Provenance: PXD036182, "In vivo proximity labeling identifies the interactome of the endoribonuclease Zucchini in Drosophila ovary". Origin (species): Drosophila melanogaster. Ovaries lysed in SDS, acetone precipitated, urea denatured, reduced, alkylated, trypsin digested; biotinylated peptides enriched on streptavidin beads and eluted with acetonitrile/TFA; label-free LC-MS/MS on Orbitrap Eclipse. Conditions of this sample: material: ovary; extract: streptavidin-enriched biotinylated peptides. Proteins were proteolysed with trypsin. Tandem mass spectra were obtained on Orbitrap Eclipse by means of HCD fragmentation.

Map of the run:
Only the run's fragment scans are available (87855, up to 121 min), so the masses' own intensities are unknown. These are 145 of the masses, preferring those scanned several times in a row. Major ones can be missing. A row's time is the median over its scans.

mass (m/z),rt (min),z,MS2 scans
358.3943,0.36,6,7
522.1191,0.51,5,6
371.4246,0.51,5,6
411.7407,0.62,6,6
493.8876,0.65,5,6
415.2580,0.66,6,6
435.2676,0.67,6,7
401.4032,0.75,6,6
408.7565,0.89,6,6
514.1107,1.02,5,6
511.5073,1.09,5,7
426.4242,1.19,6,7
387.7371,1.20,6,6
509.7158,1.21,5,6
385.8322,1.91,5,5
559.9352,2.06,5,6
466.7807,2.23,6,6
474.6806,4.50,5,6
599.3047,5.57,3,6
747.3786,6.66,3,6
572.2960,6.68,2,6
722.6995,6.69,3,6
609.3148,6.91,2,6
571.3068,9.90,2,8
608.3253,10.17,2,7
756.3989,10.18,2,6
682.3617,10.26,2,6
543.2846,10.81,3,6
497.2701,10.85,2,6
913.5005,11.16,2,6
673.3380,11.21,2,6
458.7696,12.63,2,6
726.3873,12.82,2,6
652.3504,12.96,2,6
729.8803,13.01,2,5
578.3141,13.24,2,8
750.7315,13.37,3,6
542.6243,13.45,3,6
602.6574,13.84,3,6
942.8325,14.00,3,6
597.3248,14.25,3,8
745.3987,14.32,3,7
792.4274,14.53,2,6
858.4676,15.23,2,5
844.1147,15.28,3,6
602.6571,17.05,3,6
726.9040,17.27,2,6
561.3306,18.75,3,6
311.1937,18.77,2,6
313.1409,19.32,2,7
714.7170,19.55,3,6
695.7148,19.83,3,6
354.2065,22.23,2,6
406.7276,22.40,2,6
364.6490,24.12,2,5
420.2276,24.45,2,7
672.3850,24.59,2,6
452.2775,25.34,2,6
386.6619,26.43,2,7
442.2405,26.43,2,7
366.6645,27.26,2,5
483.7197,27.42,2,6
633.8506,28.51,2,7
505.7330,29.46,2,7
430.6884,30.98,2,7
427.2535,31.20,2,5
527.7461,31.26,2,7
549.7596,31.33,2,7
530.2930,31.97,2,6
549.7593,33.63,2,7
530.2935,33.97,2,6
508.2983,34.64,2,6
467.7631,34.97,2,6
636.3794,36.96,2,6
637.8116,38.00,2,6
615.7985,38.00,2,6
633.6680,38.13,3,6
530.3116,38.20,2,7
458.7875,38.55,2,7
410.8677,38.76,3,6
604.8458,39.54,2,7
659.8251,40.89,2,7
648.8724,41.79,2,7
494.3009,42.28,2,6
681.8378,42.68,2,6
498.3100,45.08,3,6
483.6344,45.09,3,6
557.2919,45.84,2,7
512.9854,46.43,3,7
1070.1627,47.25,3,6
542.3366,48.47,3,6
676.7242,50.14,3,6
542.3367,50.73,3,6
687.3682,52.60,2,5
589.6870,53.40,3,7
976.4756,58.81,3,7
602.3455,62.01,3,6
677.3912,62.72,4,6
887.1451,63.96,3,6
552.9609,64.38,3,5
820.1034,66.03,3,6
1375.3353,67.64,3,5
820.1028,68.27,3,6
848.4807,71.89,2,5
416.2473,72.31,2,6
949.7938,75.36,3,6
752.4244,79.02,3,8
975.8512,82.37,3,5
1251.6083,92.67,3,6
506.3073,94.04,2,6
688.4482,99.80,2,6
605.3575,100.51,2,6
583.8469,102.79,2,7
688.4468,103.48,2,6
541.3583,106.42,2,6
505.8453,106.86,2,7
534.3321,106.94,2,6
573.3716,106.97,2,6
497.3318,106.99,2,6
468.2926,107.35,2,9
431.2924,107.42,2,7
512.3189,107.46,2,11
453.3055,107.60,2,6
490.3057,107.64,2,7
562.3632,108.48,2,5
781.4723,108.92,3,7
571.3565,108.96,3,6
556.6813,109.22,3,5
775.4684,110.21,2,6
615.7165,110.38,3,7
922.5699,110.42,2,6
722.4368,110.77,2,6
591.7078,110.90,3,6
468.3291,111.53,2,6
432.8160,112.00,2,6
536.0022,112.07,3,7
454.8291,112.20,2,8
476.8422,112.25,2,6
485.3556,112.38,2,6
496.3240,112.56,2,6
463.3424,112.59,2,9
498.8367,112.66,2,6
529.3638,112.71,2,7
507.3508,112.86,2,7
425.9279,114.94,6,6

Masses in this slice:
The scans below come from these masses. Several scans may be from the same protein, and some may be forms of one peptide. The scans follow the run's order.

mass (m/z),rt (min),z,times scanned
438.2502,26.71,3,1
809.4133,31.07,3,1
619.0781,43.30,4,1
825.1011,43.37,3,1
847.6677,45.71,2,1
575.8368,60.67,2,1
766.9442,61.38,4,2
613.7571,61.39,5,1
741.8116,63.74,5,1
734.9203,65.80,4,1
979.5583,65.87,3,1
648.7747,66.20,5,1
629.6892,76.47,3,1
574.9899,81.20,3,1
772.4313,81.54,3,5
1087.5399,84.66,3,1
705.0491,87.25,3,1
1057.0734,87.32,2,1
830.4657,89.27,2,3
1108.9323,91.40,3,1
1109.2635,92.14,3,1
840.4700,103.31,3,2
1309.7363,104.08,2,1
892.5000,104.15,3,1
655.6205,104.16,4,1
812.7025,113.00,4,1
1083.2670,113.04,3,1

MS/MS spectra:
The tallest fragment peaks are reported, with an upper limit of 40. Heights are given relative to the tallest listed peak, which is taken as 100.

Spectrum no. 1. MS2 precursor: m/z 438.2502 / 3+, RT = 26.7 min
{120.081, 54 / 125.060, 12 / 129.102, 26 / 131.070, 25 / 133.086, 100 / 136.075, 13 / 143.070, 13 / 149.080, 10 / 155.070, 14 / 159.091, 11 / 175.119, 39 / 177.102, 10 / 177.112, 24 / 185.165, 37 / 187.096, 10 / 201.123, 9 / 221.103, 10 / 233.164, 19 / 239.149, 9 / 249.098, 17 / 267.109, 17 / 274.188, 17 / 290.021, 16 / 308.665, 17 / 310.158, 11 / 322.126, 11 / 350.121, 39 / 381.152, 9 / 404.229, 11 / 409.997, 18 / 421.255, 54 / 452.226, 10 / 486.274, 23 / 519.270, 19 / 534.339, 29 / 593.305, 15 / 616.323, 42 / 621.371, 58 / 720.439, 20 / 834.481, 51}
Assignment: LVEHNVSIFVR, almost certain
Protein: ATP-citrate synthase (Q6AWP8)
Assignments: 120.081 [immonium F], 175.119 [y1], 185.165 [a2], 201.123 [internal SI], 249.098 [internal EH-18], 267.109 [internal EH], 274.188 [y2], 381.152 [internal EHN], 404.229 [y3-17], 421.255 [y3], 486.274 [y8^2+], 534.339 [y4], 593.305 [b5], 621.371 [y5], 720.439 [y6], 834.481 [y7]

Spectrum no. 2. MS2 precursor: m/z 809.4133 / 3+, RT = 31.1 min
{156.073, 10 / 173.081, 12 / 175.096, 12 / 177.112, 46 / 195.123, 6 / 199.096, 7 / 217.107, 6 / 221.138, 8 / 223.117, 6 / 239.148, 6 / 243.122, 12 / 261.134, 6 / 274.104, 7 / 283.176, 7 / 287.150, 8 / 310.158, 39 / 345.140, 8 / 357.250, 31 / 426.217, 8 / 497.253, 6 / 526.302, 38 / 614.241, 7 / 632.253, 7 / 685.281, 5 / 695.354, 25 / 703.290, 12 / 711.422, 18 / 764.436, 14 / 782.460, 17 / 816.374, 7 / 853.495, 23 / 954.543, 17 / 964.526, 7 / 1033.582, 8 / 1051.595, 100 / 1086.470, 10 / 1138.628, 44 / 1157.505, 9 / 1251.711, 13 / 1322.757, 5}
Assignment: AASDASEALGSGSALSPTAAK[+226.0776]PIK, highly likely
Protein: ATP-citrate synthase (Q6AWP8)
Assignments: 274.104 [internal ASD], 345.140 [b4], 357.250 [y3], 426.217 [internal AK[+226.0776]], 497.253 [internal AAK[+226.0776]], 526.302 [y8^2+], 614.241 [b7-18], 632.253 [b7], 685.281 [b8-18], 695.354 [internal PTAAK[+226.0776]], 703.290 [b8], 711.422 [y4], 782.460 [y5], 816.374 [b9], 853.495 [y6], 954.543 [y7], 1033.582 [y8-18], 1051.595 [y8], 1086.470 [b13-18], 1138.628 [y9], 1157.505 [b14-18], 1251.711 [y10], 1322.757 [y11]

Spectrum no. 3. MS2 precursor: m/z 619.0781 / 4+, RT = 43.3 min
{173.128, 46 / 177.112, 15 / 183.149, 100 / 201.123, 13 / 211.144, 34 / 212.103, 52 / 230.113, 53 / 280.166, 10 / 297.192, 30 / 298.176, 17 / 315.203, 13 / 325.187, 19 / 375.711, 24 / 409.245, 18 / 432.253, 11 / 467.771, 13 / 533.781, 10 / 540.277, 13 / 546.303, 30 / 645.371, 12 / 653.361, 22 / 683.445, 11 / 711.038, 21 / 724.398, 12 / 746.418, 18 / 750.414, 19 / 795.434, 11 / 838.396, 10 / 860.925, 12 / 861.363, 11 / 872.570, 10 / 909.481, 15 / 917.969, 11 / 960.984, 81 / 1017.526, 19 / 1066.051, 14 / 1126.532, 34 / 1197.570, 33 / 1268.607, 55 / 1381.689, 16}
Assignment: AASLPISLTTHIAAGC[+57.0215]YTVHYVK, almost certain
Protein: very-long-chain enoyl-CoA reductase (Tecr, Q95R45)
Assignments: 173.128 [internal SL-28], 183.149 [internal LP-28], 201.123 [internal SL], 211.144 [internal LP], 212.103 [b3-18], 230.113 [b3], 280.166 [internal SLP-18], 298.176 [internal SLP], 325.187 [b4-18], 409.245 [y3], 546.303 [y4], 645.371 [y5], 711.038 [y19^3+], 746.418 [y6], 860.925 [y15^2+], 909.481 [y7], 960.984 [y17^2+], 1017.526 [y18^2+], 1066.051 [y19^2+], 1126.532 [y9], 1197.570 [y10], 1268.607 [y11], 1381.689 [y12]

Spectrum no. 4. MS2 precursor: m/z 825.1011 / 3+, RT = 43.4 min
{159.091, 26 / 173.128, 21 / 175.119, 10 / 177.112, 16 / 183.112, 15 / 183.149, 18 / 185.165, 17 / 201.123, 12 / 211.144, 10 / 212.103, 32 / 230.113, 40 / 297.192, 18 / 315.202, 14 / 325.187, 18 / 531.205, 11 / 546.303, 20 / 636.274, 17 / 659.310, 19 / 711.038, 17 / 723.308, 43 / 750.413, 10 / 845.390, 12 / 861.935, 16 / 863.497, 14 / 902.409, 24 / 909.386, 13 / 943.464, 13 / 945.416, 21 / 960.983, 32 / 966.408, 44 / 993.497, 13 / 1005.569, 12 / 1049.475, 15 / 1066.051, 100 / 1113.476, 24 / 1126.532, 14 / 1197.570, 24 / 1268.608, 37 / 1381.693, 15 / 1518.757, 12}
Same neutral mass as scan 3, at another charge and at about the same time. Shared peaks include scan 3's b3, y4, y9, y10, y11, y12, y17^2+ and y19^2+.
Assignment: AASLPISLTTHIAAGC[+57.0215]YTVHYVK, highly likely
Protein: very-long-chain enoyl-CoA reductase (Tecr, Q95R45)
Assignments: 173.128 [internal SL-28], 183.112 [internal SL-18], 183.149 [internal LP-28], 201.123 [internal SL], 211.144 [internal LP], 212.103 [b3-18], 230.113 [b3], 325.187 [b4-18], 546.303 [y4], 960.983 [y17^2+], 1066.051 [y19^2+], 1126.532 [y9], 1197.570 [y10], 1268.608 [y11], 1381.693 [y12], 1518.757 [y13]
Probable second peptide in the scan: LVDSPC[+57.0215]C[+57.0215]IVTSQFGWSANM[+15.9949]ER (3+, m/z 825.03): 175.119 [y1], 636.274 [y5], 723.308 [y6], 909.386 [y7], 945.416 [b8], 966.408 [y8], 1113.476 [y9]

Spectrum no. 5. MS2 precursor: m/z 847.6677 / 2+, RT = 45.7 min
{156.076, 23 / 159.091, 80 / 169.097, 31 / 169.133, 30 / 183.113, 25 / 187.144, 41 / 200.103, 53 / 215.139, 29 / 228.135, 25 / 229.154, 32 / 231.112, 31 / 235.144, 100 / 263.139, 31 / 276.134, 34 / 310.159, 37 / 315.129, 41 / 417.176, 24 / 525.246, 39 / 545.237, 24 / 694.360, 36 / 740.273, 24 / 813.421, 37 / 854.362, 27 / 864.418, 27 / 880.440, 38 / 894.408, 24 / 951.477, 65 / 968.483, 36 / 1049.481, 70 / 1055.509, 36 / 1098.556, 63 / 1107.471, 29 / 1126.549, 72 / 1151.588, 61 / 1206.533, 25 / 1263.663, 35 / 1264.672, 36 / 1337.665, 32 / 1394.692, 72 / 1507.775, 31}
Assignment: unknown

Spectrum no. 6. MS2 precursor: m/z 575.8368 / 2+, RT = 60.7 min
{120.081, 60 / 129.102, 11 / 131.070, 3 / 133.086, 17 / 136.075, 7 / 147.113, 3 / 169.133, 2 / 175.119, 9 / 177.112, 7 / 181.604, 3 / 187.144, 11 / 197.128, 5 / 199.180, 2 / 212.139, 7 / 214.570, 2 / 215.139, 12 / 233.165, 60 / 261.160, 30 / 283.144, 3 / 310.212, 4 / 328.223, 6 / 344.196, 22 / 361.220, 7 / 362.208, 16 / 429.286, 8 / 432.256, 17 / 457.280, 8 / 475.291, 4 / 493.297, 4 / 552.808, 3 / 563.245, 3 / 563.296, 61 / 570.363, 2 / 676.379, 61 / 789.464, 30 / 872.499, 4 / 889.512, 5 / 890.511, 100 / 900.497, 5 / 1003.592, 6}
Assignment: FLTLLMASVR, almost certain
Protein: Elongator complex protein 4 (Elp4, Q9VMQ7)
Assignments: 120.081 [immonium F], 175.119 [y1], 187.144 [internal LT-28], 197.128 [internal LT-18], 215.139 [internal LT], 233.165 [a2], 261.160 [b2], 310.212 [internal LTL-18], 328.223 [internal LTL], 344.196 [b3-18], 361.220 [y3], 362.208 [b3], 432.256 [y4], 457.280 [b4-18], 475.291 [b4], 493.297 [y9-18^2+], 563.296 [y5], 570.363 [b5-18], 676.379 [y6], 789.464 [y7], 872.499 [y8-18], 890.511 [y8], 1003.592 [y9]

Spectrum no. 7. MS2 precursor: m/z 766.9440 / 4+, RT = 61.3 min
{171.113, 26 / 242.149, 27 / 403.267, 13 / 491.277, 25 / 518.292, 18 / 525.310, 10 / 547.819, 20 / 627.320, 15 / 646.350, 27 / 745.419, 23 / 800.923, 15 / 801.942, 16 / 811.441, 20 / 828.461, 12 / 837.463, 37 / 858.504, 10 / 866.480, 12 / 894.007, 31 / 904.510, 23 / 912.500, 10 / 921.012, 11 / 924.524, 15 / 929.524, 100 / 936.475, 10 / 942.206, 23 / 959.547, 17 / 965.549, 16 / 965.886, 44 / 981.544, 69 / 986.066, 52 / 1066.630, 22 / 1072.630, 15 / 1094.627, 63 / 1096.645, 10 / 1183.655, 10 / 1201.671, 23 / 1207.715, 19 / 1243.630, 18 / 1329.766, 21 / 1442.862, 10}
Assignment: GLAILRNENIIALAC[+57.0215]IKELTLVQDQKK, almost certain
Protein: Actin-interacting protein 1 (flr, Q9VU68)
Assignments: 171.113 [b2], 242.149 [b3], 403.267 [y3], 491.277 [b9^2+], 518.292 [y4], 547.819 [b10^2+], 646.350 [y5], 745.419 [y6], 801.942 [y13^2+], 828.461 [y14-18^2+], 837.463 [y14^2+], 858.504 [y7], 866.480 [y22^3+], 894.007 [y15^2+], 921.012 [y16-17^2+], 929.524 [y16^2+], 959.547 [y8], 965.549 [y25^3+], 965.886 [y25^3+ iso1], 981.544 [b9], 986.066 [y17^2+], 1066.630 [a10], 1072.630 [y9], 1094.627 [b10], 1183.655 [y10-18], 1201.671 [y10], 1207.715 [b11], 1329.766 [y11], 1442.862 [y12]

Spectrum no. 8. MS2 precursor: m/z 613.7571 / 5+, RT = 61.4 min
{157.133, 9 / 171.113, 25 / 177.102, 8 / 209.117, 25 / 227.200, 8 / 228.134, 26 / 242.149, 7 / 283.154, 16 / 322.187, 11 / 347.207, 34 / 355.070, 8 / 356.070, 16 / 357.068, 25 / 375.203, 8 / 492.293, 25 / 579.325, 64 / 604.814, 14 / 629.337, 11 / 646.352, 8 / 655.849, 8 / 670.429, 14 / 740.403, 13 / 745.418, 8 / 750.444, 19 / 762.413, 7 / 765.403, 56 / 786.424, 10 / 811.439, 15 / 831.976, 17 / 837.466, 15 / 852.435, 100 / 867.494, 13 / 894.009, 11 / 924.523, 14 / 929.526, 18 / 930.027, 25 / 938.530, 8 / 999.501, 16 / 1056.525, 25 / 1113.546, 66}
Same neutral mass as scan 7, at another charge and at about the same time. Recurring here: scan 7's b2, b3, y5, y6, y14^2+, y15^2+ and y16^2+.
Assignment: GLAILRNENIIALAC[+57.0215]IKELTLVQDQKK, highly likely
Protein: Actin-interacting protein 1 (flr, Q9VU68)
Assignments: 171.113 [b2], 242.149 [b3], 646.352 [y5], 745.418 [y6], 837.466 [y14^2+], 894.009 [y15^2+], 929.526 [y16^2+], 930.027 [y16^2+ iso1]

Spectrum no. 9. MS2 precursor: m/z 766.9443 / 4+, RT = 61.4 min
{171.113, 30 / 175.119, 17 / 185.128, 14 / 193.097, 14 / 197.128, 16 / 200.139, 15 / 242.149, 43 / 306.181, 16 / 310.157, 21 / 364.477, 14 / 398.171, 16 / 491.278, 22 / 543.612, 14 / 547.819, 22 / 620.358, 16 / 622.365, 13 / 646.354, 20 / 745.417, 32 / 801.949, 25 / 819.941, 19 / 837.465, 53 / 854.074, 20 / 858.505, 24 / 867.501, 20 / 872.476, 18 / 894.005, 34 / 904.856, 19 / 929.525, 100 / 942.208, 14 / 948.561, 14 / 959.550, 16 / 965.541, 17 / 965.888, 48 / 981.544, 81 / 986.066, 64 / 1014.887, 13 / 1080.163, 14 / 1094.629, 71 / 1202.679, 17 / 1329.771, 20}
The same neutral mass as scan 8, in a different charge state and at about the same time. Shared peaks include that scan's b2, b3, y5, y6, y14^2+, y15^2+ and y16^2+.
Assignment: GLAILRNENIIALAC[+57.0215]IKELTLVQDQKK, almost certain
Protein: Actin-interacting protein 1 (flr, Q9VU68)
Assignments: 171.113 [b2], 185.128 [internal LA], 242.149 [b3], 491.278 [b9^2+], 547.819 [b10^2+], 646.354 [y5], 745.417 [y6], 801.949 [y13^2+], 837.465 [y14^2+], 858.505 [y7], 867.501 [b8], 894.005 [y15^2+], 929.525 [y16^2+], 959.550 [y8], 981.544 [b9], 986.066 [y17^2+], 1094.629 [b10], 1329.771 [y11]

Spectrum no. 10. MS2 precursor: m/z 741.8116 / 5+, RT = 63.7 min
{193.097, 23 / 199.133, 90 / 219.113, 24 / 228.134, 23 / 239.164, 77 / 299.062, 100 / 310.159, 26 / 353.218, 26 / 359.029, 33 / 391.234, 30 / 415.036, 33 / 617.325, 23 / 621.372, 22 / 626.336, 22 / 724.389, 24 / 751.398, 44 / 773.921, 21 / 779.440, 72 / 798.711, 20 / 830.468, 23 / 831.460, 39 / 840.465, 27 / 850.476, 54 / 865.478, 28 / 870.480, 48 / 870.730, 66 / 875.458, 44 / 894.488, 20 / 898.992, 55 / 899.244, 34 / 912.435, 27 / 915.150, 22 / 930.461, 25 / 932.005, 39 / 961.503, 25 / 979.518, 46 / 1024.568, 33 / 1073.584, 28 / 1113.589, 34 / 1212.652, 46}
Assignment: LNC[+57.0215]QPRGLAILRNENIIALAC[+57.0215]IKELTLVQDQK, about even
Protein: Actin-interacting protein 1 (flr, Q9VU68), if the peptide is right
Assignments: 228.134 [b2], 617.325 [y5], 831.460 [y7], 865.478 [y15^2+], 875.458 [b15^2+], 932.005 [b16^2+], 1073.584 [y9]

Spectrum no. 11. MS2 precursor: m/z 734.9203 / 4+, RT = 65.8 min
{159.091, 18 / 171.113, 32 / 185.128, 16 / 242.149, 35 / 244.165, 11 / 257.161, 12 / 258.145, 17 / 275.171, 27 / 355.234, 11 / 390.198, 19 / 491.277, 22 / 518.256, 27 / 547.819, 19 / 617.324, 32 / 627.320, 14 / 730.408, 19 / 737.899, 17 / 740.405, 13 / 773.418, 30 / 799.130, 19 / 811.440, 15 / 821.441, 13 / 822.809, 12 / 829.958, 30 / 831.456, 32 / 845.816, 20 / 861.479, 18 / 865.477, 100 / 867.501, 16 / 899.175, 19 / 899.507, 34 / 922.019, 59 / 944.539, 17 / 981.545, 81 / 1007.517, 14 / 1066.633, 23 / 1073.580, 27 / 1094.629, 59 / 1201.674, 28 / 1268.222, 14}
Relative to scan 7, this peptide measures about 128.09 Da lighter. The peaks in common include that scan's b2, b3, b9, b9^2+, b10 and b10^2+. Shifted by that mass: that scan's y3 to 275.171 (y2 here), y4 to 390.198 (y3 here), y5 to 518.256 (y4 here), y6 to 617.324 (y5 here), y7 to 730.408 (y6 here).
Assignment: GLAILRNENIIALAC[+57.0215]IKELTLVQDQK, almost certain
Protein: Actin-interacting protein 1 (flr, Q9VU68)
Assignments: 171.113 [b2], 185.128 [internal LA], 242.149 [b3], 257.161 [y2-18], 258.145 [y2-17], 275.171 [y2], 355.234 [b4], 390.198 [y3], 491.277 [b9^2+], 518.256 [y4], 547.819 [b10^2+], 617.324 [y5], 730.408 [y6], 737.899 [y12^2+], 773.418 [y13^2+], 821.441 [y14-17^2+], 829.958 [y14^2+], 831.456 [y7], 861.479 [y22^3+], 865.477 [y15^2+], 867.501 [b8], 899.175 [y23^3+], 899.507 [y23^3+ iso1], 922.019 [y16^2+], 944.539 [y8], 981.545 [b9], 1066.633 [a10], 1073.580 [y9], 1094.629 [b10], 1201.674 [y10]

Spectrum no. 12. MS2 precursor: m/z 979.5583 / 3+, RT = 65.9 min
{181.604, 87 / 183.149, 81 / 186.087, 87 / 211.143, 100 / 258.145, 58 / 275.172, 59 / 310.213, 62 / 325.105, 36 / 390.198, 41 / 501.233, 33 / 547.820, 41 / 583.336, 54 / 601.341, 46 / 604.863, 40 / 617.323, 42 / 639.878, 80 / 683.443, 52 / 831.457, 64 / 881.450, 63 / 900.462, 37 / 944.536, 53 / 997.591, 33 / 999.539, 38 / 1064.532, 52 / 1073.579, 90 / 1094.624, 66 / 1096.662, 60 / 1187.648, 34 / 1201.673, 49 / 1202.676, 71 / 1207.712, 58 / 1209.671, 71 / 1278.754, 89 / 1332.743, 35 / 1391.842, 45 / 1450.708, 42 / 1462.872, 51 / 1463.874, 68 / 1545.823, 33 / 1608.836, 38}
The same neutral mass as scan 11, in a different charge state and at about the same time. Recurring here: that scan's b10^2+, y2, y3, y5, y7, y8, y9 and y10.
Assignment: GLAILRNENIIALAC[+57.0215]IKELTLVQDQK, highly likely
Protein: Actin-interacting protein 1 (flr, Q9VU68)
Assignments: 258.145 [y2-17], 275.172 [y2], 390.198 [y3], 501.233 [y4-17], 547.820 [b10^2+], 601.341 [y10^2+], 617.323 [y5], 639.878 [b12^2+], 831.457 [y7], 944.536 [y8], 1073.579 [y9], 1094.624 [b10], 1201.673 [y10], 1202.676 [y10 iso1], 1207.712 [b11], 1278.754 [b12], 1391.842 [b13], 1462.872 [b14], 1463.874 [b14 iso1], 1545.823 [y13]

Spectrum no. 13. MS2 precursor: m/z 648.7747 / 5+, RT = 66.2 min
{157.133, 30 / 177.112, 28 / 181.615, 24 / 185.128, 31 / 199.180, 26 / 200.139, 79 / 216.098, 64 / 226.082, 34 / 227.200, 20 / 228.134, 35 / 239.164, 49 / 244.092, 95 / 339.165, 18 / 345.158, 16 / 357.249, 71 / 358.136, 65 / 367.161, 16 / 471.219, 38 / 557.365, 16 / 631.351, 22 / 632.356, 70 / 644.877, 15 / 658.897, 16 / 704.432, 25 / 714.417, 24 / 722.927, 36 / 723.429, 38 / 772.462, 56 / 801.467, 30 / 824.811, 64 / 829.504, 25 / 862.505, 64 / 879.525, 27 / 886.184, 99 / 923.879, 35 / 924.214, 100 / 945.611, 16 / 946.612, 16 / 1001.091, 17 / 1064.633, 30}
Assignment: NENIIALAC[+57.0215]IKELTLVQDQKKIFSLPIK, almost certain
Protein: Actin-interacting protein 1 (flr, Q9VU68)
Assignments: 157.133 [internal IA-28], 185.128 [internal IA], 200.139 [internal NI-28], 216.098 [a2], 226.082 [b2-18], 228.134 [internal NI], 244.092 [b2], 345.158 [internal LAC[+57.0215]], 357.249 [y3], 358.136 [b3], 471.219 [b4], 557.365 [y5], 658.897 [y11^2+], 704.432 [y6], 714.417 [y12-17^2+], 722.927 [y12^2+], 723.429 [y12^2+ iso1], 772.462 [y13^2+], 824.811 [y21^3+], 862.505 [y22^3+], 879.525 [y15^2+], 886.184 [y23^3+], 923.879 [y24^3+], 924.214 [y24^3+ iso1], 945.611 [y8], 946.612 [y8 iso1], 1064.633 [y18^2+]

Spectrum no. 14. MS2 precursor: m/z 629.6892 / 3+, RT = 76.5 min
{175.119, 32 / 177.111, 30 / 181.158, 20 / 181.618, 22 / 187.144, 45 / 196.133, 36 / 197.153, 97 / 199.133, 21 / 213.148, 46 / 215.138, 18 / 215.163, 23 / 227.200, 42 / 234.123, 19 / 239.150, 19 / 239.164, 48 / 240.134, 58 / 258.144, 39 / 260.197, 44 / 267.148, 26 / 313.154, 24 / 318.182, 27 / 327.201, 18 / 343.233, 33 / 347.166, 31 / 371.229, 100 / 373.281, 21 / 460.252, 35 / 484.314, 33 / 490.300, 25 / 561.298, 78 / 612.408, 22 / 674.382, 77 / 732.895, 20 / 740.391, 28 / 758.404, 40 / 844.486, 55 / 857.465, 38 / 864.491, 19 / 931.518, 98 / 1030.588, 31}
Assignment: AGKDLVSSVVSGLLTIGDR, almost certain
Protein: ATP-citrate synthase (Q6AWP8)
Assignments: 175.119 [y1], 187.144 [internal LT-28], 215.138 [internal LT], 239.150 [b3-18], 240.134 [b3-17], 258.144 [internal SGL], 347.166 [y3], 371.229 [internal SGLL], 460.252 [y4], 561.298 [y5], 674.382 [y6], 740.391 [b8-18], 758.404 [b8], 844.486 [y8], 857.465 [b9], 931.518 [y9], 1030.588 [y10]

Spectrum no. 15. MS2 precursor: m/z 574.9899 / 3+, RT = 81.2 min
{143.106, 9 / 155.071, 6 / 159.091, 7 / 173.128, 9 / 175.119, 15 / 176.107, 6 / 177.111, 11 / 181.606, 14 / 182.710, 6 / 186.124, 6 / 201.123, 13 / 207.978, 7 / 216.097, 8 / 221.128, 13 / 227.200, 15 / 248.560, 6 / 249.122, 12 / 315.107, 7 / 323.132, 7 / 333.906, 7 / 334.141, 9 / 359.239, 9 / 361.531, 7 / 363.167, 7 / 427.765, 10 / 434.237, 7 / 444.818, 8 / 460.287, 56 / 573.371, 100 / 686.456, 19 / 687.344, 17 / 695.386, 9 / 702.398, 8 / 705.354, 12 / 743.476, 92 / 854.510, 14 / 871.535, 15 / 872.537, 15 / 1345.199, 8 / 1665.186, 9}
Assignment: FTNVAATFQGIITALR, almost certain
Protein: ATP-citrate synthase (Q6AWP8)
Assignments: 175.119 [y1], 216.097 [internal TN], 221.128 [a2], 249.122 [b2], 359.239 [y3], 363.167 [b3], 460.287 [y4], 573.371 [y5], 686.456 [y6], 687.344 [b7-18], 705.354 [b7], 743.476 [y7], 854.510 [y8-17], 871.535 [y8], 872.537 [y8 iso1]

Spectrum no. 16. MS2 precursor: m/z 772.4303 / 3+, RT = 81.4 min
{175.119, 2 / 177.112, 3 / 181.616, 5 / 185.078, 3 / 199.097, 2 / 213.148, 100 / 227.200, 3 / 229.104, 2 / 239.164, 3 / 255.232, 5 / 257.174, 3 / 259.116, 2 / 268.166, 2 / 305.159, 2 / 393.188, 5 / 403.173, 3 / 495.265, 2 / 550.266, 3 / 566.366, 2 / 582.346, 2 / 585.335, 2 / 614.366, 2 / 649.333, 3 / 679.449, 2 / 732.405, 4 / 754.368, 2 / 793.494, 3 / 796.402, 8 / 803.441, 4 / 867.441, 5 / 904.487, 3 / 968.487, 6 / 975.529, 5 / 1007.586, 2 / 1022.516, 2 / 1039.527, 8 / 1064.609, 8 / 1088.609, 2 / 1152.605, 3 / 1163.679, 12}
Assignment: KPNLILNVDGVIATAFVDM[+15.9949]LR, almost certain
Protein: ATP-citrate synthase (Q6AWP8)
Assignments: 175.119 [y1], 550.266 [y4], 566.366 [b5], 582.346 [b11^2+], 585.335 [y5-64], 649.333 [y5], 679.449 [b6], 732.405 [y6-64], 793.494 [b7], 796.402 [y6], 803.441 [y7-64], 867.441 [y7], 904.487 [y8-64], 968.487 [y8], 975.529 [y9-64], 1007.586 [b9], 1039.527 [y9], 1064.609 [b10], 1088.609 [y10-64], 1152.605 [y10], 1163.679 [b11]

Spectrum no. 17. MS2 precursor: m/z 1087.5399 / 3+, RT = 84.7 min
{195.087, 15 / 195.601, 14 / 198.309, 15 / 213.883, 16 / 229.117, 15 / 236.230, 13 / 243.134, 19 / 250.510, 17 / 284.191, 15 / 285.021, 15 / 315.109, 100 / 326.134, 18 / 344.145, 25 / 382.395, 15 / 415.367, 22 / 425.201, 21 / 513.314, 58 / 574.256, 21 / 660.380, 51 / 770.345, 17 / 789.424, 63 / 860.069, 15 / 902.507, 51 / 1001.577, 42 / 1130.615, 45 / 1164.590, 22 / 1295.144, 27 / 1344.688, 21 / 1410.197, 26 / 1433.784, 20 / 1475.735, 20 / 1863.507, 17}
Assignment: EVDVMVNFASMRSAYESTLEVLEFPQIR, highly likely
Protein: ATP-citrate synthase (Q6AWP8)
Assignments: 229.117 [b2], 243.134 [internal LE], 326.134 [b3-18], 344.145 [b3], 425.201 [b4-18], 513.314 [y4], 574.256 [b5], 660.380 [y5], 770.345 [b7-17], 789.424 [y6], 902.507 [y7], 1001.577 [y8], 1130.615 [y9]

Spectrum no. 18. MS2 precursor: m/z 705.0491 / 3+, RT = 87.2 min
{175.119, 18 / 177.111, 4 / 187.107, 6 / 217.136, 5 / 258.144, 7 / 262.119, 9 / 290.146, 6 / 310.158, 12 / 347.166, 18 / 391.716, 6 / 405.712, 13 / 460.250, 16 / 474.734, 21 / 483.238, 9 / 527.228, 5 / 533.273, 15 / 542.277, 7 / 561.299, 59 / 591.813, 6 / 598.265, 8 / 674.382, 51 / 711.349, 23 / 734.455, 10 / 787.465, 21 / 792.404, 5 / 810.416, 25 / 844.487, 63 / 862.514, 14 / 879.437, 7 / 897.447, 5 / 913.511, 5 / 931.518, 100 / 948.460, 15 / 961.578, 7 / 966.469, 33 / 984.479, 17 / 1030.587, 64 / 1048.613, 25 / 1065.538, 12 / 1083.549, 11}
Against scan 14, the neutral mass is about 226.08 Da heavier. Recurring here: that scan's y1, y3, y4, y5, y6, y8, y9 and y10. Moved by the same mass: scan 14's b8 to 984.479, b9 to 1083.549.
Assignment: AGK[+226.0776]DLVSSVVSGLLTIGDR, more likely than not
Protein: ATP-citrate synthase (Q6AWP8), if the peptide is right
Assignments: 175.119 [y1], 187.107 [internal VS], 258.144 [internal SGL], 290.146 [y2], 347.166 [y3], 405.712 [b6^2+], 460.250 [y4], 483.238 [b3], 527.228 [internal GK[+226.0776]D], 533.273 [b9-18^2+], 542.277 [b9^2+], 561.299 [y5], 591.813 [b10^2+], 598.265 [b4], 674.382 [y6], 711.349 [b5], 787.465 [y7], 792.404 [b6-18], 810.416 [b6], 844.487 [y8], 879.437 [b7-18], 897.447 [b7], 913.511 [y9-18], 931.518 [y9], 966.469 [b8-18], 984.479 [b8], 1030.587 [y10], 1065.538 [b9-18], 1083.549 [b9]

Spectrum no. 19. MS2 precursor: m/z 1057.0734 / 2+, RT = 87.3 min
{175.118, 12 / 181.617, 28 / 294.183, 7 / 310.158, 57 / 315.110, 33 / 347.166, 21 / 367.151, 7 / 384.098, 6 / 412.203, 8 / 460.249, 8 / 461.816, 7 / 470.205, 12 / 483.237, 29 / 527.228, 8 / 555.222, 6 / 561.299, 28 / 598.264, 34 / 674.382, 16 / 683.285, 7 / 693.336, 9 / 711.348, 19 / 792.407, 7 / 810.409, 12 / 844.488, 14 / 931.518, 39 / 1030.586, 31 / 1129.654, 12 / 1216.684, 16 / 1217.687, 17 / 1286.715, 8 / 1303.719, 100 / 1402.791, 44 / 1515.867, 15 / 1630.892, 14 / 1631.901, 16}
Relative to scan 14, the neutral mass is about 226.09 Da heavier. Shared peaks include scan 14's y1, y3, y4, y5, y6, y8, y9 and y10.
Assignment: AGK[+226.0776]DLVSSVVSGLLTIGDR, highly likely
Protein: ATP-citrate synthase (Q6AWP8)
Assignments: 175.118 [y1], 347.166 [y3], 412.203 [internal GK[+226.0776]], 460.249 [y4], 470.205 [internal K[+226.0776]D], 483.237 [b3], 527.228 [internal GK[+226.0776]D], 561.299 [y5], 598.264 [b4], 674.382 [y6], 693.336 [b5-18], 711.348 [b5], 792.407 [b6-18], 810.409 [b6], 844.488 [y8], 931.518 [y9], 1030.586 [y10], 1129.654 [y11], 1216.684 [y12], 1217.687 [y12 iso1], 1303.719 [y13], 1402.791 [y14], 1515.867 [y15], 1630.892 [y16], 1631.901 [y16 iso1]

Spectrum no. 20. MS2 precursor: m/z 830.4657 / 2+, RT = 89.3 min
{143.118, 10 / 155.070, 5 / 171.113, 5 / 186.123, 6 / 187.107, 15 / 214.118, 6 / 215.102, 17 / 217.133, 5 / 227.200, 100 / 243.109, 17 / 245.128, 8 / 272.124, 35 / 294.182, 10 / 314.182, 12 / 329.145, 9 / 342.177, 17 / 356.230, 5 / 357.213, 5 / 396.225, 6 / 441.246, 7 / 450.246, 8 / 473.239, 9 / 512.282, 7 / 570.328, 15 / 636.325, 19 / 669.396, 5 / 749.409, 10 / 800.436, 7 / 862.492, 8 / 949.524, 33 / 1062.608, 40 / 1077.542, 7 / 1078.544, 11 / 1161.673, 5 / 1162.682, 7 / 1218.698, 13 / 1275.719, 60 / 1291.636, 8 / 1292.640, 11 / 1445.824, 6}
Assignment: DVGIGGVISLLWFQR, almost certain
Protein: ATP-citrate synthase (Q6AWP8)
Assignments: 143.118 [internal GI-28], 171.113 [internal GI], 187.107 [a2], 214.118 [internal GGV], 215.102 [b2], 272.124 [b3], 357.213 [internal GVIS], 450.246 [y3], 636.325 [y4], 749.409 [y5], 862.492 [y6], 949.524 [y7], 1062.608 [y8], 1161.673 [y9], 1162.682 [y9 iso1], 1218.698 [y10], 1275.719 [y11], 1445.824 [y13]
Probable second peptide in the scan: GANVVAVNDPFIDVNYMVYLFK (3+, m/z 830.09): 243.109 [b3], 294.182 [y2], 342.177 [b4], 441.246 [b5], 512.282 [b6], 570.328 [y4], 669.396 [y5], 800.436 [y6], 1077.542 [y8], 1291.636 [y10]

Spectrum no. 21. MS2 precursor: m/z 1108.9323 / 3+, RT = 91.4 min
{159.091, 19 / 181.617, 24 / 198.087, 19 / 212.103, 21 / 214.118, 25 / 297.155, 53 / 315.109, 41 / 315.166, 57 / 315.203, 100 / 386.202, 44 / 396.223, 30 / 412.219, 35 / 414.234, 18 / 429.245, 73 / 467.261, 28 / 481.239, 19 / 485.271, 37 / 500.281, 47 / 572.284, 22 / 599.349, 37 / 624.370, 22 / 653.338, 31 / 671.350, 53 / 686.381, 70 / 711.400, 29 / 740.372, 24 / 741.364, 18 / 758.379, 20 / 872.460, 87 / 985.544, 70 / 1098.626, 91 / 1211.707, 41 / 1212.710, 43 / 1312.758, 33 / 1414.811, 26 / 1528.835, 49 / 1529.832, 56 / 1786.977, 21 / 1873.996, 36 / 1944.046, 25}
Assignment: VNTVAWSPNSLLVASGSLDTTIIIWSVANPAK, almost certain
Protein: Actin-interacting protein 1 (flr, Q9VU68)
Assignments: 159.091 [immonium W], 212.103 [internal PN], 214.118 [b2], 297.155 [b3-18], 315.166 [b3], 315.203 [y3], 386.202 [internal NTVA], 396.223 [b4-18], 412.219 [y4-17], 414.234 [b4], 429.245 [y4], 467.261 [b5-18], 485.271 [b5], 500.281 [y5], 599.349 [y6], 624.370 [internal PNSLLV], 653.338 [b6-18], 671.350 [b6], 686.381 [y7], 740.372 [b7-18], 758.379 [b7], 872.460 [y8], 985.544 [y9], 1098.626 [y10], 1211.707 [y11], 1212.710 [y11 iso1], 1312.758 [y12], 1528.835 [y14], 1529.832 [y14 iso1], 1944.046 [y19]

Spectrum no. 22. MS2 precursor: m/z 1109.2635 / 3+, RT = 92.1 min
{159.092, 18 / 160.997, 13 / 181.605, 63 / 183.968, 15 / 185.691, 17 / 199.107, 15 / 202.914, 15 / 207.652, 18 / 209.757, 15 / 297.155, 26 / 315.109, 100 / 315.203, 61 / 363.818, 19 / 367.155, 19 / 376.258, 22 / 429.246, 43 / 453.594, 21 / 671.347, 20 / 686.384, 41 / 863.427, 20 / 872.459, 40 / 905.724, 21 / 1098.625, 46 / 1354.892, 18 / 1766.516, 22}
Assignment: VNTVAWSPN[+0.9840]SLLVASGSLDTTIIIWSVANPAK, about even / VNTVAWSPNSLLVASGSLDTTIIIWSVANPAK with an M+1 precursor, less likely
Protein: Actin-interacting protein 1 (flr, Q9VU68), if the peptide is right
Assignments, taking the likeliest candidate: 159.092 [immonium W], 297.155 [b3-18], 315.203 [y3], 429.246 [y4], 671.347 [b6], 686.384 [y7], 872.459 [y8], 1098.625 [y10]

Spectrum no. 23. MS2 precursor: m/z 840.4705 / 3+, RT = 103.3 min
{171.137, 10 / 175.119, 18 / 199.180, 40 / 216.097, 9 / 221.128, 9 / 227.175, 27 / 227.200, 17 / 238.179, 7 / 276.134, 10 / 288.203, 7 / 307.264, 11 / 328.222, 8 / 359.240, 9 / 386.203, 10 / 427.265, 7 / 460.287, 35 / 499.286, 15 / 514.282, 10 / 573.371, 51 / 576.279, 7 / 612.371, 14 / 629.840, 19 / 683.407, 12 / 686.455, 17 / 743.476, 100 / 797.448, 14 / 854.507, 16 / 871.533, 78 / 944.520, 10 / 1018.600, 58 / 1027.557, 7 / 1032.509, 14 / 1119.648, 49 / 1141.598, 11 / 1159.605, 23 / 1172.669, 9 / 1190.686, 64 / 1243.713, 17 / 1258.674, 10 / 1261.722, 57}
Relative to scan 15, this peptide measures about 796.44 Da heavier. The peaks in common include scan 15's y1, y3, y4, y5, y6, y7 and y8. Shifted by that mass: scan 15's b3 to 1159.605 (b12 here).
Assignment: LITGGGIANFTNVAATFQGIITALR, almost certain
Protein: ATP-citrate synthase (Q6AWP8)
Assignments: 175.119 [y1], 199.180 [a2], 216.097 [internal TN], 227.175 [b2], 276.134 [internal FQ], 288.203 [y2], 328.222 [b3], 359.240 [y3], 386.203 [internal TNVA], 427.265 [y8-18^2+], 460.287 [y4], 499.286 [b6], 573.371 [y5], 612.371 [b7], 683.407 [b8], 686.455 [y6], 743.476 [y7], 797.448 [b9], 854.507 [y8-17], 871.533 [y8], 944.520 [b10], 1018.600 [y9], 1027.557 [b11-18], 1119.648 [y10], 1141.598 [b12-18], 1159.605 [b12], 1172.669 [y11-18], 1190.686 [y11], 1243.713 [y12-18], 1258.674 [b13], 1261.722 [y12]

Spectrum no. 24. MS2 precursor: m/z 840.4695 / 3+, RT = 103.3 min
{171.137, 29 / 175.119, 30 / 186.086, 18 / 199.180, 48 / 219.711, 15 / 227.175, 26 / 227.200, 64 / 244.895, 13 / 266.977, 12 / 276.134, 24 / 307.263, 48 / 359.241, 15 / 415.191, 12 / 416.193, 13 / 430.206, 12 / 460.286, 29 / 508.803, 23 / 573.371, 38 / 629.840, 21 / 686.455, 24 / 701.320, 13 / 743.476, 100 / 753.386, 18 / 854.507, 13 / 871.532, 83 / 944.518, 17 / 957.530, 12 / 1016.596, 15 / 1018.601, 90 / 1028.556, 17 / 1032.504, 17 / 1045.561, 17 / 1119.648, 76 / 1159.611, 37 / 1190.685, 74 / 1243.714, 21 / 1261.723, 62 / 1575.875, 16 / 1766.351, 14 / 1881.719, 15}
The same precursor as scan 23 and at about the same time. The peaks in common include that scan's y5, y6, y7, y8, y9, y10, y11 and y12.
Assignment: LITGGGIANFTNVAATFQGIITALR, almost certain
Protein: ATP-citrate synthase (Q6AWP8)
Assignments: 175.119 [y1], 186.086 [internal AN], 199.180 [a2], 227.175 [b2], 276.134 [internal FQ], 359.241 [y3], 460.286 [y4], 573.371 [y5], 686.455 [y6], 743.476 [y7], 854.507 [y8-17], 871.532 [y8], 944.518 [b10], 1018.601 [y9], 1045.561 [b11], 1119.648 [y10], 1159.611 [b12], 1190.685 [y11], 1243.714 [y12-18], 1261.723 [y12], 1575.875 [y15]

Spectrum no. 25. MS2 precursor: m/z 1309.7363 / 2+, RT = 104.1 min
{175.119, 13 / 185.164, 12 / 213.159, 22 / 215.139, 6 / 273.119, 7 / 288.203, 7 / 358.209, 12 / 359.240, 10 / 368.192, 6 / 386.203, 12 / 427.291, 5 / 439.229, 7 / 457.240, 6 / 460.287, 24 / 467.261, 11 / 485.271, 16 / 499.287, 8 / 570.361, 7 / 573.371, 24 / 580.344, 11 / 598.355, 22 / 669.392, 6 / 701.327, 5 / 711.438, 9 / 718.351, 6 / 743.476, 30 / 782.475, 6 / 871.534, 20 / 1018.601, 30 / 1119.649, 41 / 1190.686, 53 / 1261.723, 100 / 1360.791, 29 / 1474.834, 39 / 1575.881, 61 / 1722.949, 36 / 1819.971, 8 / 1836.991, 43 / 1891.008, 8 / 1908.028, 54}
Relative to scan 23, this peptide measures about 99.07 Da heavier. Recurring here: that scan's y4, y5, y7, y8, y9, y10, y11 and y12. Moved by the same mass: that scan's b3 to 427.291 (b4 here), b6 to 598.355 (b7 here), b7 to 711.438 (b8 here), b8 to 782.475 (b9 here).
Assignment: VLITGGGIANFTNVAATFQGIITALR, almost certain
Protein: ATP-citrate synthase (Q6AWP8)
Assignments: 175.119 [y1], 185.164 [a2], 213.159 [b2], 215.139 [internal IT], 273.119 [internal TGGG], 288.203 [y2], 359.240 [y3], 386.203 [internal TNVA], 427.291 [b4], 460.287 [y4], 570.361 [a7], 573.371 [y5], 580.344 [b7-18], 598.355 [b7], 711.438 [b8], 743.476 [y7], 782.475 [b9], 871.534 [y8], 1018.601 [y9], 1119.649 [y10], 1190.686 [y11], 1261.723 [y12], 1360.791 [y13], 1474.834 [y14], 1575.881 [y15], 1722.949 [y16], 1819.971 [y17-17], 1836.991 [y17], 1891.008 [y18-17], 1908.028 [y18]

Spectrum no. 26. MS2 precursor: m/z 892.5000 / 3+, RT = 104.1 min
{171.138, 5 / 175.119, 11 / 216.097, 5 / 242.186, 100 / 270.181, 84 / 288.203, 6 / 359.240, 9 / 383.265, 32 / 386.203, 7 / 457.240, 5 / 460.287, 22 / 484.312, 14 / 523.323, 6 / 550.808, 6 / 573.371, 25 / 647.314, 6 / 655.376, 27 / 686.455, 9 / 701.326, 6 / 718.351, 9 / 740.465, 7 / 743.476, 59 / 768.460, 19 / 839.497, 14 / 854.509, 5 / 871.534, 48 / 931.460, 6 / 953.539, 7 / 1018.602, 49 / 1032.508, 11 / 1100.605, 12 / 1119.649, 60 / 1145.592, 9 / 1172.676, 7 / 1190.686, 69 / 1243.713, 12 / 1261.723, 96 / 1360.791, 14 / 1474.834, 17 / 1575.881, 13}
Compared with scan 25, the neutral mass is about 57.02 Da heavier. Shared peaks include scan 25's y8, y9, y10, y11, y12, y13, y14 and y15. Shifted by that mass: that scan's b2 to 270.181, b4 to 484.312, b7 to 655.376, b8 to 768.460, b9 to 839.497.
Assignment: [+57.0215]-VLITGGGIANFTNVAATFQGIITALR, more likely than not
Protein: ATP-citrate synthase (Q6AWP8), if the peptide is right
Assignments: 175.119 [y1], 216.097 [internal TN], 242.186 [a2], 270.181 [b2], 288.203 [y2], 359.240 [y3], 383.265 [b3], 386.203 [internal TNVA], 460.287 [y4], 484.312 [b4], 523.323 [b5-18], 573.371 [y5], 655.376 [b7], 686.455 [y6], 740.465 [a8], 743.476 [y7], 768.460 [b8], 839.497 [b9], 854.509 [y8-17], 871.534 [y8], 953.539 [b10], 1018.602 [y9], 1100.605 [b11], 1119.649 [y10], 1172.676 [y11-18], 1190.686 [y11], 1243.713 [y12-18], 1261.723 [y12], 1360.791 [y13], 1474.834 [y14], 1575.881 [y15]

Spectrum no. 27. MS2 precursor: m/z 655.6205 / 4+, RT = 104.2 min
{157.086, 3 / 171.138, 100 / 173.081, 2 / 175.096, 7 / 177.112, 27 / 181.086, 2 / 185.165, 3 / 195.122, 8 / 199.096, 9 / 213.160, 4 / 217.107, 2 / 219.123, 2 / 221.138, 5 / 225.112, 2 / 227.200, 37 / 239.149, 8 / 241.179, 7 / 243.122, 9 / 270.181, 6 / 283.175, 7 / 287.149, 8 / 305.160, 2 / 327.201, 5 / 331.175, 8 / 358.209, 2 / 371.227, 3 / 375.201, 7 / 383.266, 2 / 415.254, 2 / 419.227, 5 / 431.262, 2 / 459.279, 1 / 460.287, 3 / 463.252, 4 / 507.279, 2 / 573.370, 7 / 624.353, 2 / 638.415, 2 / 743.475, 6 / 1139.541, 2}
Assignment: VLITGGGIANFTNVAATFQGIITALR with an M+1 precursor, less likely / VLITGGGIANFTN[+0.9840]VAATFQGIITALR, less likely / VLITGGGIAN[+0.9840]FTNVAATFQGIITALR, less likely
Protein: ATP-citrate synthase (Q6AWP8), if the peptide is right
Assignments, taking the likeliest candidate: 185.165 [a2], 213.160 [b2], 460.287 [y4], 573.370 [y5], 743.475 [y7]

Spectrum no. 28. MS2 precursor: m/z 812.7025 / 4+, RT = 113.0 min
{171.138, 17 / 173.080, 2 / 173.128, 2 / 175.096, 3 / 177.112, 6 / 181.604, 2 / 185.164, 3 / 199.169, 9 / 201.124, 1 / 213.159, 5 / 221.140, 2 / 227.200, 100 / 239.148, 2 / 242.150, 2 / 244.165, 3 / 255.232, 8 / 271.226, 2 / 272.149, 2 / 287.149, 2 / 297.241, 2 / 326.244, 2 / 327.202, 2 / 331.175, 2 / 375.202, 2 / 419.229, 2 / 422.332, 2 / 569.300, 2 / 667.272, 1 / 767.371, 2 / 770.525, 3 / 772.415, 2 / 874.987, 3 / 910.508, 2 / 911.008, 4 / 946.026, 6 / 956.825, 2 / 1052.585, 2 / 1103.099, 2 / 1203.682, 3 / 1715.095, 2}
Assignment: VLITGGGIANFTNVAATFQGIITALREFQPK, highly likely
Protein: ATP-citrate synthase (Q6AWP8)
Assignments: 185.164 [a2], 213.159 [b2], 244.165 [y2], 326.244 [b3], 874.987 [y15^2+], 910.508 [y16^2+], 911.008 [y16^2+ iso1], 946.026 [y17^2+], 1052.585 [y19^2+], 1103.099 [y20^2+]

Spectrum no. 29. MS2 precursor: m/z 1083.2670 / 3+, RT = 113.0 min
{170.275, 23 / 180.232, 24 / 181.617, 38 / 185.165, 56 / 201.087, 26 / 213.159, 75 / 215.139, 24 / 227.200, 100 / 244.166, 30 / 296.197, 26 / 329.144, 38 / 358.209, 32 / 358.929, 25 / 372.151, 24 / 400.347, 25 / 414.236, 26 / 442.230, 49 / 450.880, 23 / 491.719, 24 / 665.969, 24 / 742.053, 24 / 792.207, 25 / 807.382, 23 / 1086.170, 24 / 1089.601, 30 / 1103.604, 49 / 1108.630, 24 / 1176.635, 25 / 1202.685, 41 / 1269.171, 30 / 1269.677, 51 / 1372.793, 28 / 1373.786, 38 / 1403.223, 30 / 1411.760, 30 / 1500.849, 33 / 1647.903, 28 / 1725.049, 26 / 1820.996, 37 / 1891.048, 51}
Against scan 25, the neutral mass is about 629.32 Da heavier. The peaks in common include that scan's b2. Moved by the same mass: that scan's y4 to 1089.601 (y9 here), y5 to 1202.685 (y10 here), y7 to 1372.793 (y12 here), y8 to 1500.849 (y13 here), y9 to 1647.903 (y14 here).
Assignment: VLITGGGIANFTNVAATFQGIITALREFQPK, highly likely
Protein: ATP-citrate synthase (Q6AWP8)
Assignments: 185.165 [a2], 213.159 [b2], 244.166 [y2], 1089.601 [y9], 1176.635 [y21^2+], 1202.685 [y10], 1269.171 [y23^2+], 1269.677 [y23^2+ iso1], 1372.793 [y12], 1373.786 [y12 iso1], 1411.760 [b15-17], 1500.849 [y13], 1647.903 [y14], 1891.048 [y17]

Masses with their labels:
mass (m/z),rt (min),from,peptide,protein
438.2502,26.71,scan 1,LVEHNVSIFVR,ATP-citrate synthase (Q6AWP8)
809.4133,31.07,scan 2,AASDASEALGSGSALSPTAAK[+226.0776]PIK,ATP-citrate synthase (Q6AWP8)
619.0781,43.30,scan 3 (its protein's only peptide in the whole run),AASLPISLTTHIAAGC[+57.0215]YTVHYVK,Tecr (rests on one peptide)
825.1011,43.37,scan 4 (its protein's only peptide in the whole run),AASLPISLTTHIAAGC[+57.0215]YTVHYVK,Tecr (rests on one peptide)
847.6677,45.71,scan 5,unknown,-
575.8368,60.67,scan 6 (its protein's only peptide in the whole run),FLTLLMASVR,Elp4 (rests on one peptide)
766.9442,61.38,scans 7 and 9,GLAILRNENIIALAC[+57.0215]IKELTLVQDQKK,flr
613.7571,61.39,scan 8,GLAILRNENIIALAC[+57.0215]IKELTLVQDQKK,flr
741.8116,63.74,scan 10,LNC[+57.0215]QPRGLAILRNENIIALAC[+57.0215]IKELTLVQDQK (uncertain),"flr, if the peptide is right"
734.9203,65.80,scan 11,GLAILRNENIIALAC[+57.0215]IKELTLVQDQK,flr
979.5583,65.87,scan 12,GLAILRNENIIALAC[+57.0215]IKELTLVQDQK,flr
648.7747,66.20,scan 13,NENIIALAC[+57.0215]IKELTLVQDQKKIFSLPIK,flr
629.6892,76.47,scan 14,AGKDLVSSVVSGLLTIGDR,ATP-citrate synthase (Q6AWP8)
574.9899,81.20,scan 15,FTNVAATFQGIITALR,ATP-citrate synthase (Q6AWP8)
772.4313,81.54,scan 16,KPNLILNVDGVIATAFVDM[+15.9949]LR,ATP-citrate synthase (Q6AWP8)
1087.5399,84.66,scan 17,EVDVMVNFASMRSAYESTLEVLEFPQIR,ATP-citrate synthase (Q6AWP8)
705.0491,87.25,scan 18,AGK[+226.0776]DLVSSVVSGLLTIGDR (uncertain),"ATP-citrate synthase (Q6AWP8), if the peptide is right"
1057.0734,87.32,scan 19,AGK[+226.0776]DLVSSVVSGLLTIGDR,ATP-citrate synthase (Q6AWP8)
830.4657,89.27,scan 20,DVGIGGVISLLWFQR,ATP-citrate synthase (Q6AWP8)
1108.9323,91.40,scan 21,VNTVAWSPNSLLVASGSLDTTIIIWSVANPAK,flr
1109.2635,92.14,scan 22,VNTVAWSPN[+0.9840]SLLVASGSLDTTIIIWSVANPAK (only a guess),"flr, if the peptide is right"
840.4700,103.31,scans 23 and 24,LITGGGIANFTNVAATFQGIITALR,ATP-citrate synthase (Q6AWP8)
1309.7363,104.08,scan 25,VLITGGGIANFTNVAATFQGIITALR,ATP-citrate synthase (Q6AWP8)
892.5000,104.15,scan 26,[+57.0215]-VLITGGGIANFTNVAATFQGIITALR (uncertain),"ATP-citrate synthase (Q6AWP8), if the peptide is right"
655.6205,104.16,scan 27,VLITGGGIANFTNVAATFQGIITALR with an M+1 precursor (only a guess),"ATP-citrate synthase (Q6AWP8), if the peptide is right"
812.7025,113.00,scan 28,VLITGGGIANFTNVAATFQGIITALREFQPK,ATP-citrate synthase (Q6AWP8)
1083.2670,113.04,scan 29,VLITGGGIANFTNVAATFQGIITALREFQPK,ATP-citrate synthase (Q6AWP8)

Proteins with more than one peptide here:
- Scans 1, 2, 14, 15, 16, 17, 19, 20, 23, 24, 25, 28 and 29: 10 peptides of ATP-citrate synthase (Q6AWP8). These scans cover residues 339-380, 453-476, 577-604, 878-892, 928-946 and 1030-1050 of its 1112 residues. Scans 18, 26 and 27 may belong here too.
- Scans 7, 8, 9, 11, 12, 13 and 21: 4 peptides of Actin-interacting protein 1 (flr, Q9VU68). These scans cover residues 413-446 and 536-567 of its 608 residues. Scans 10 and 22 may belong here too.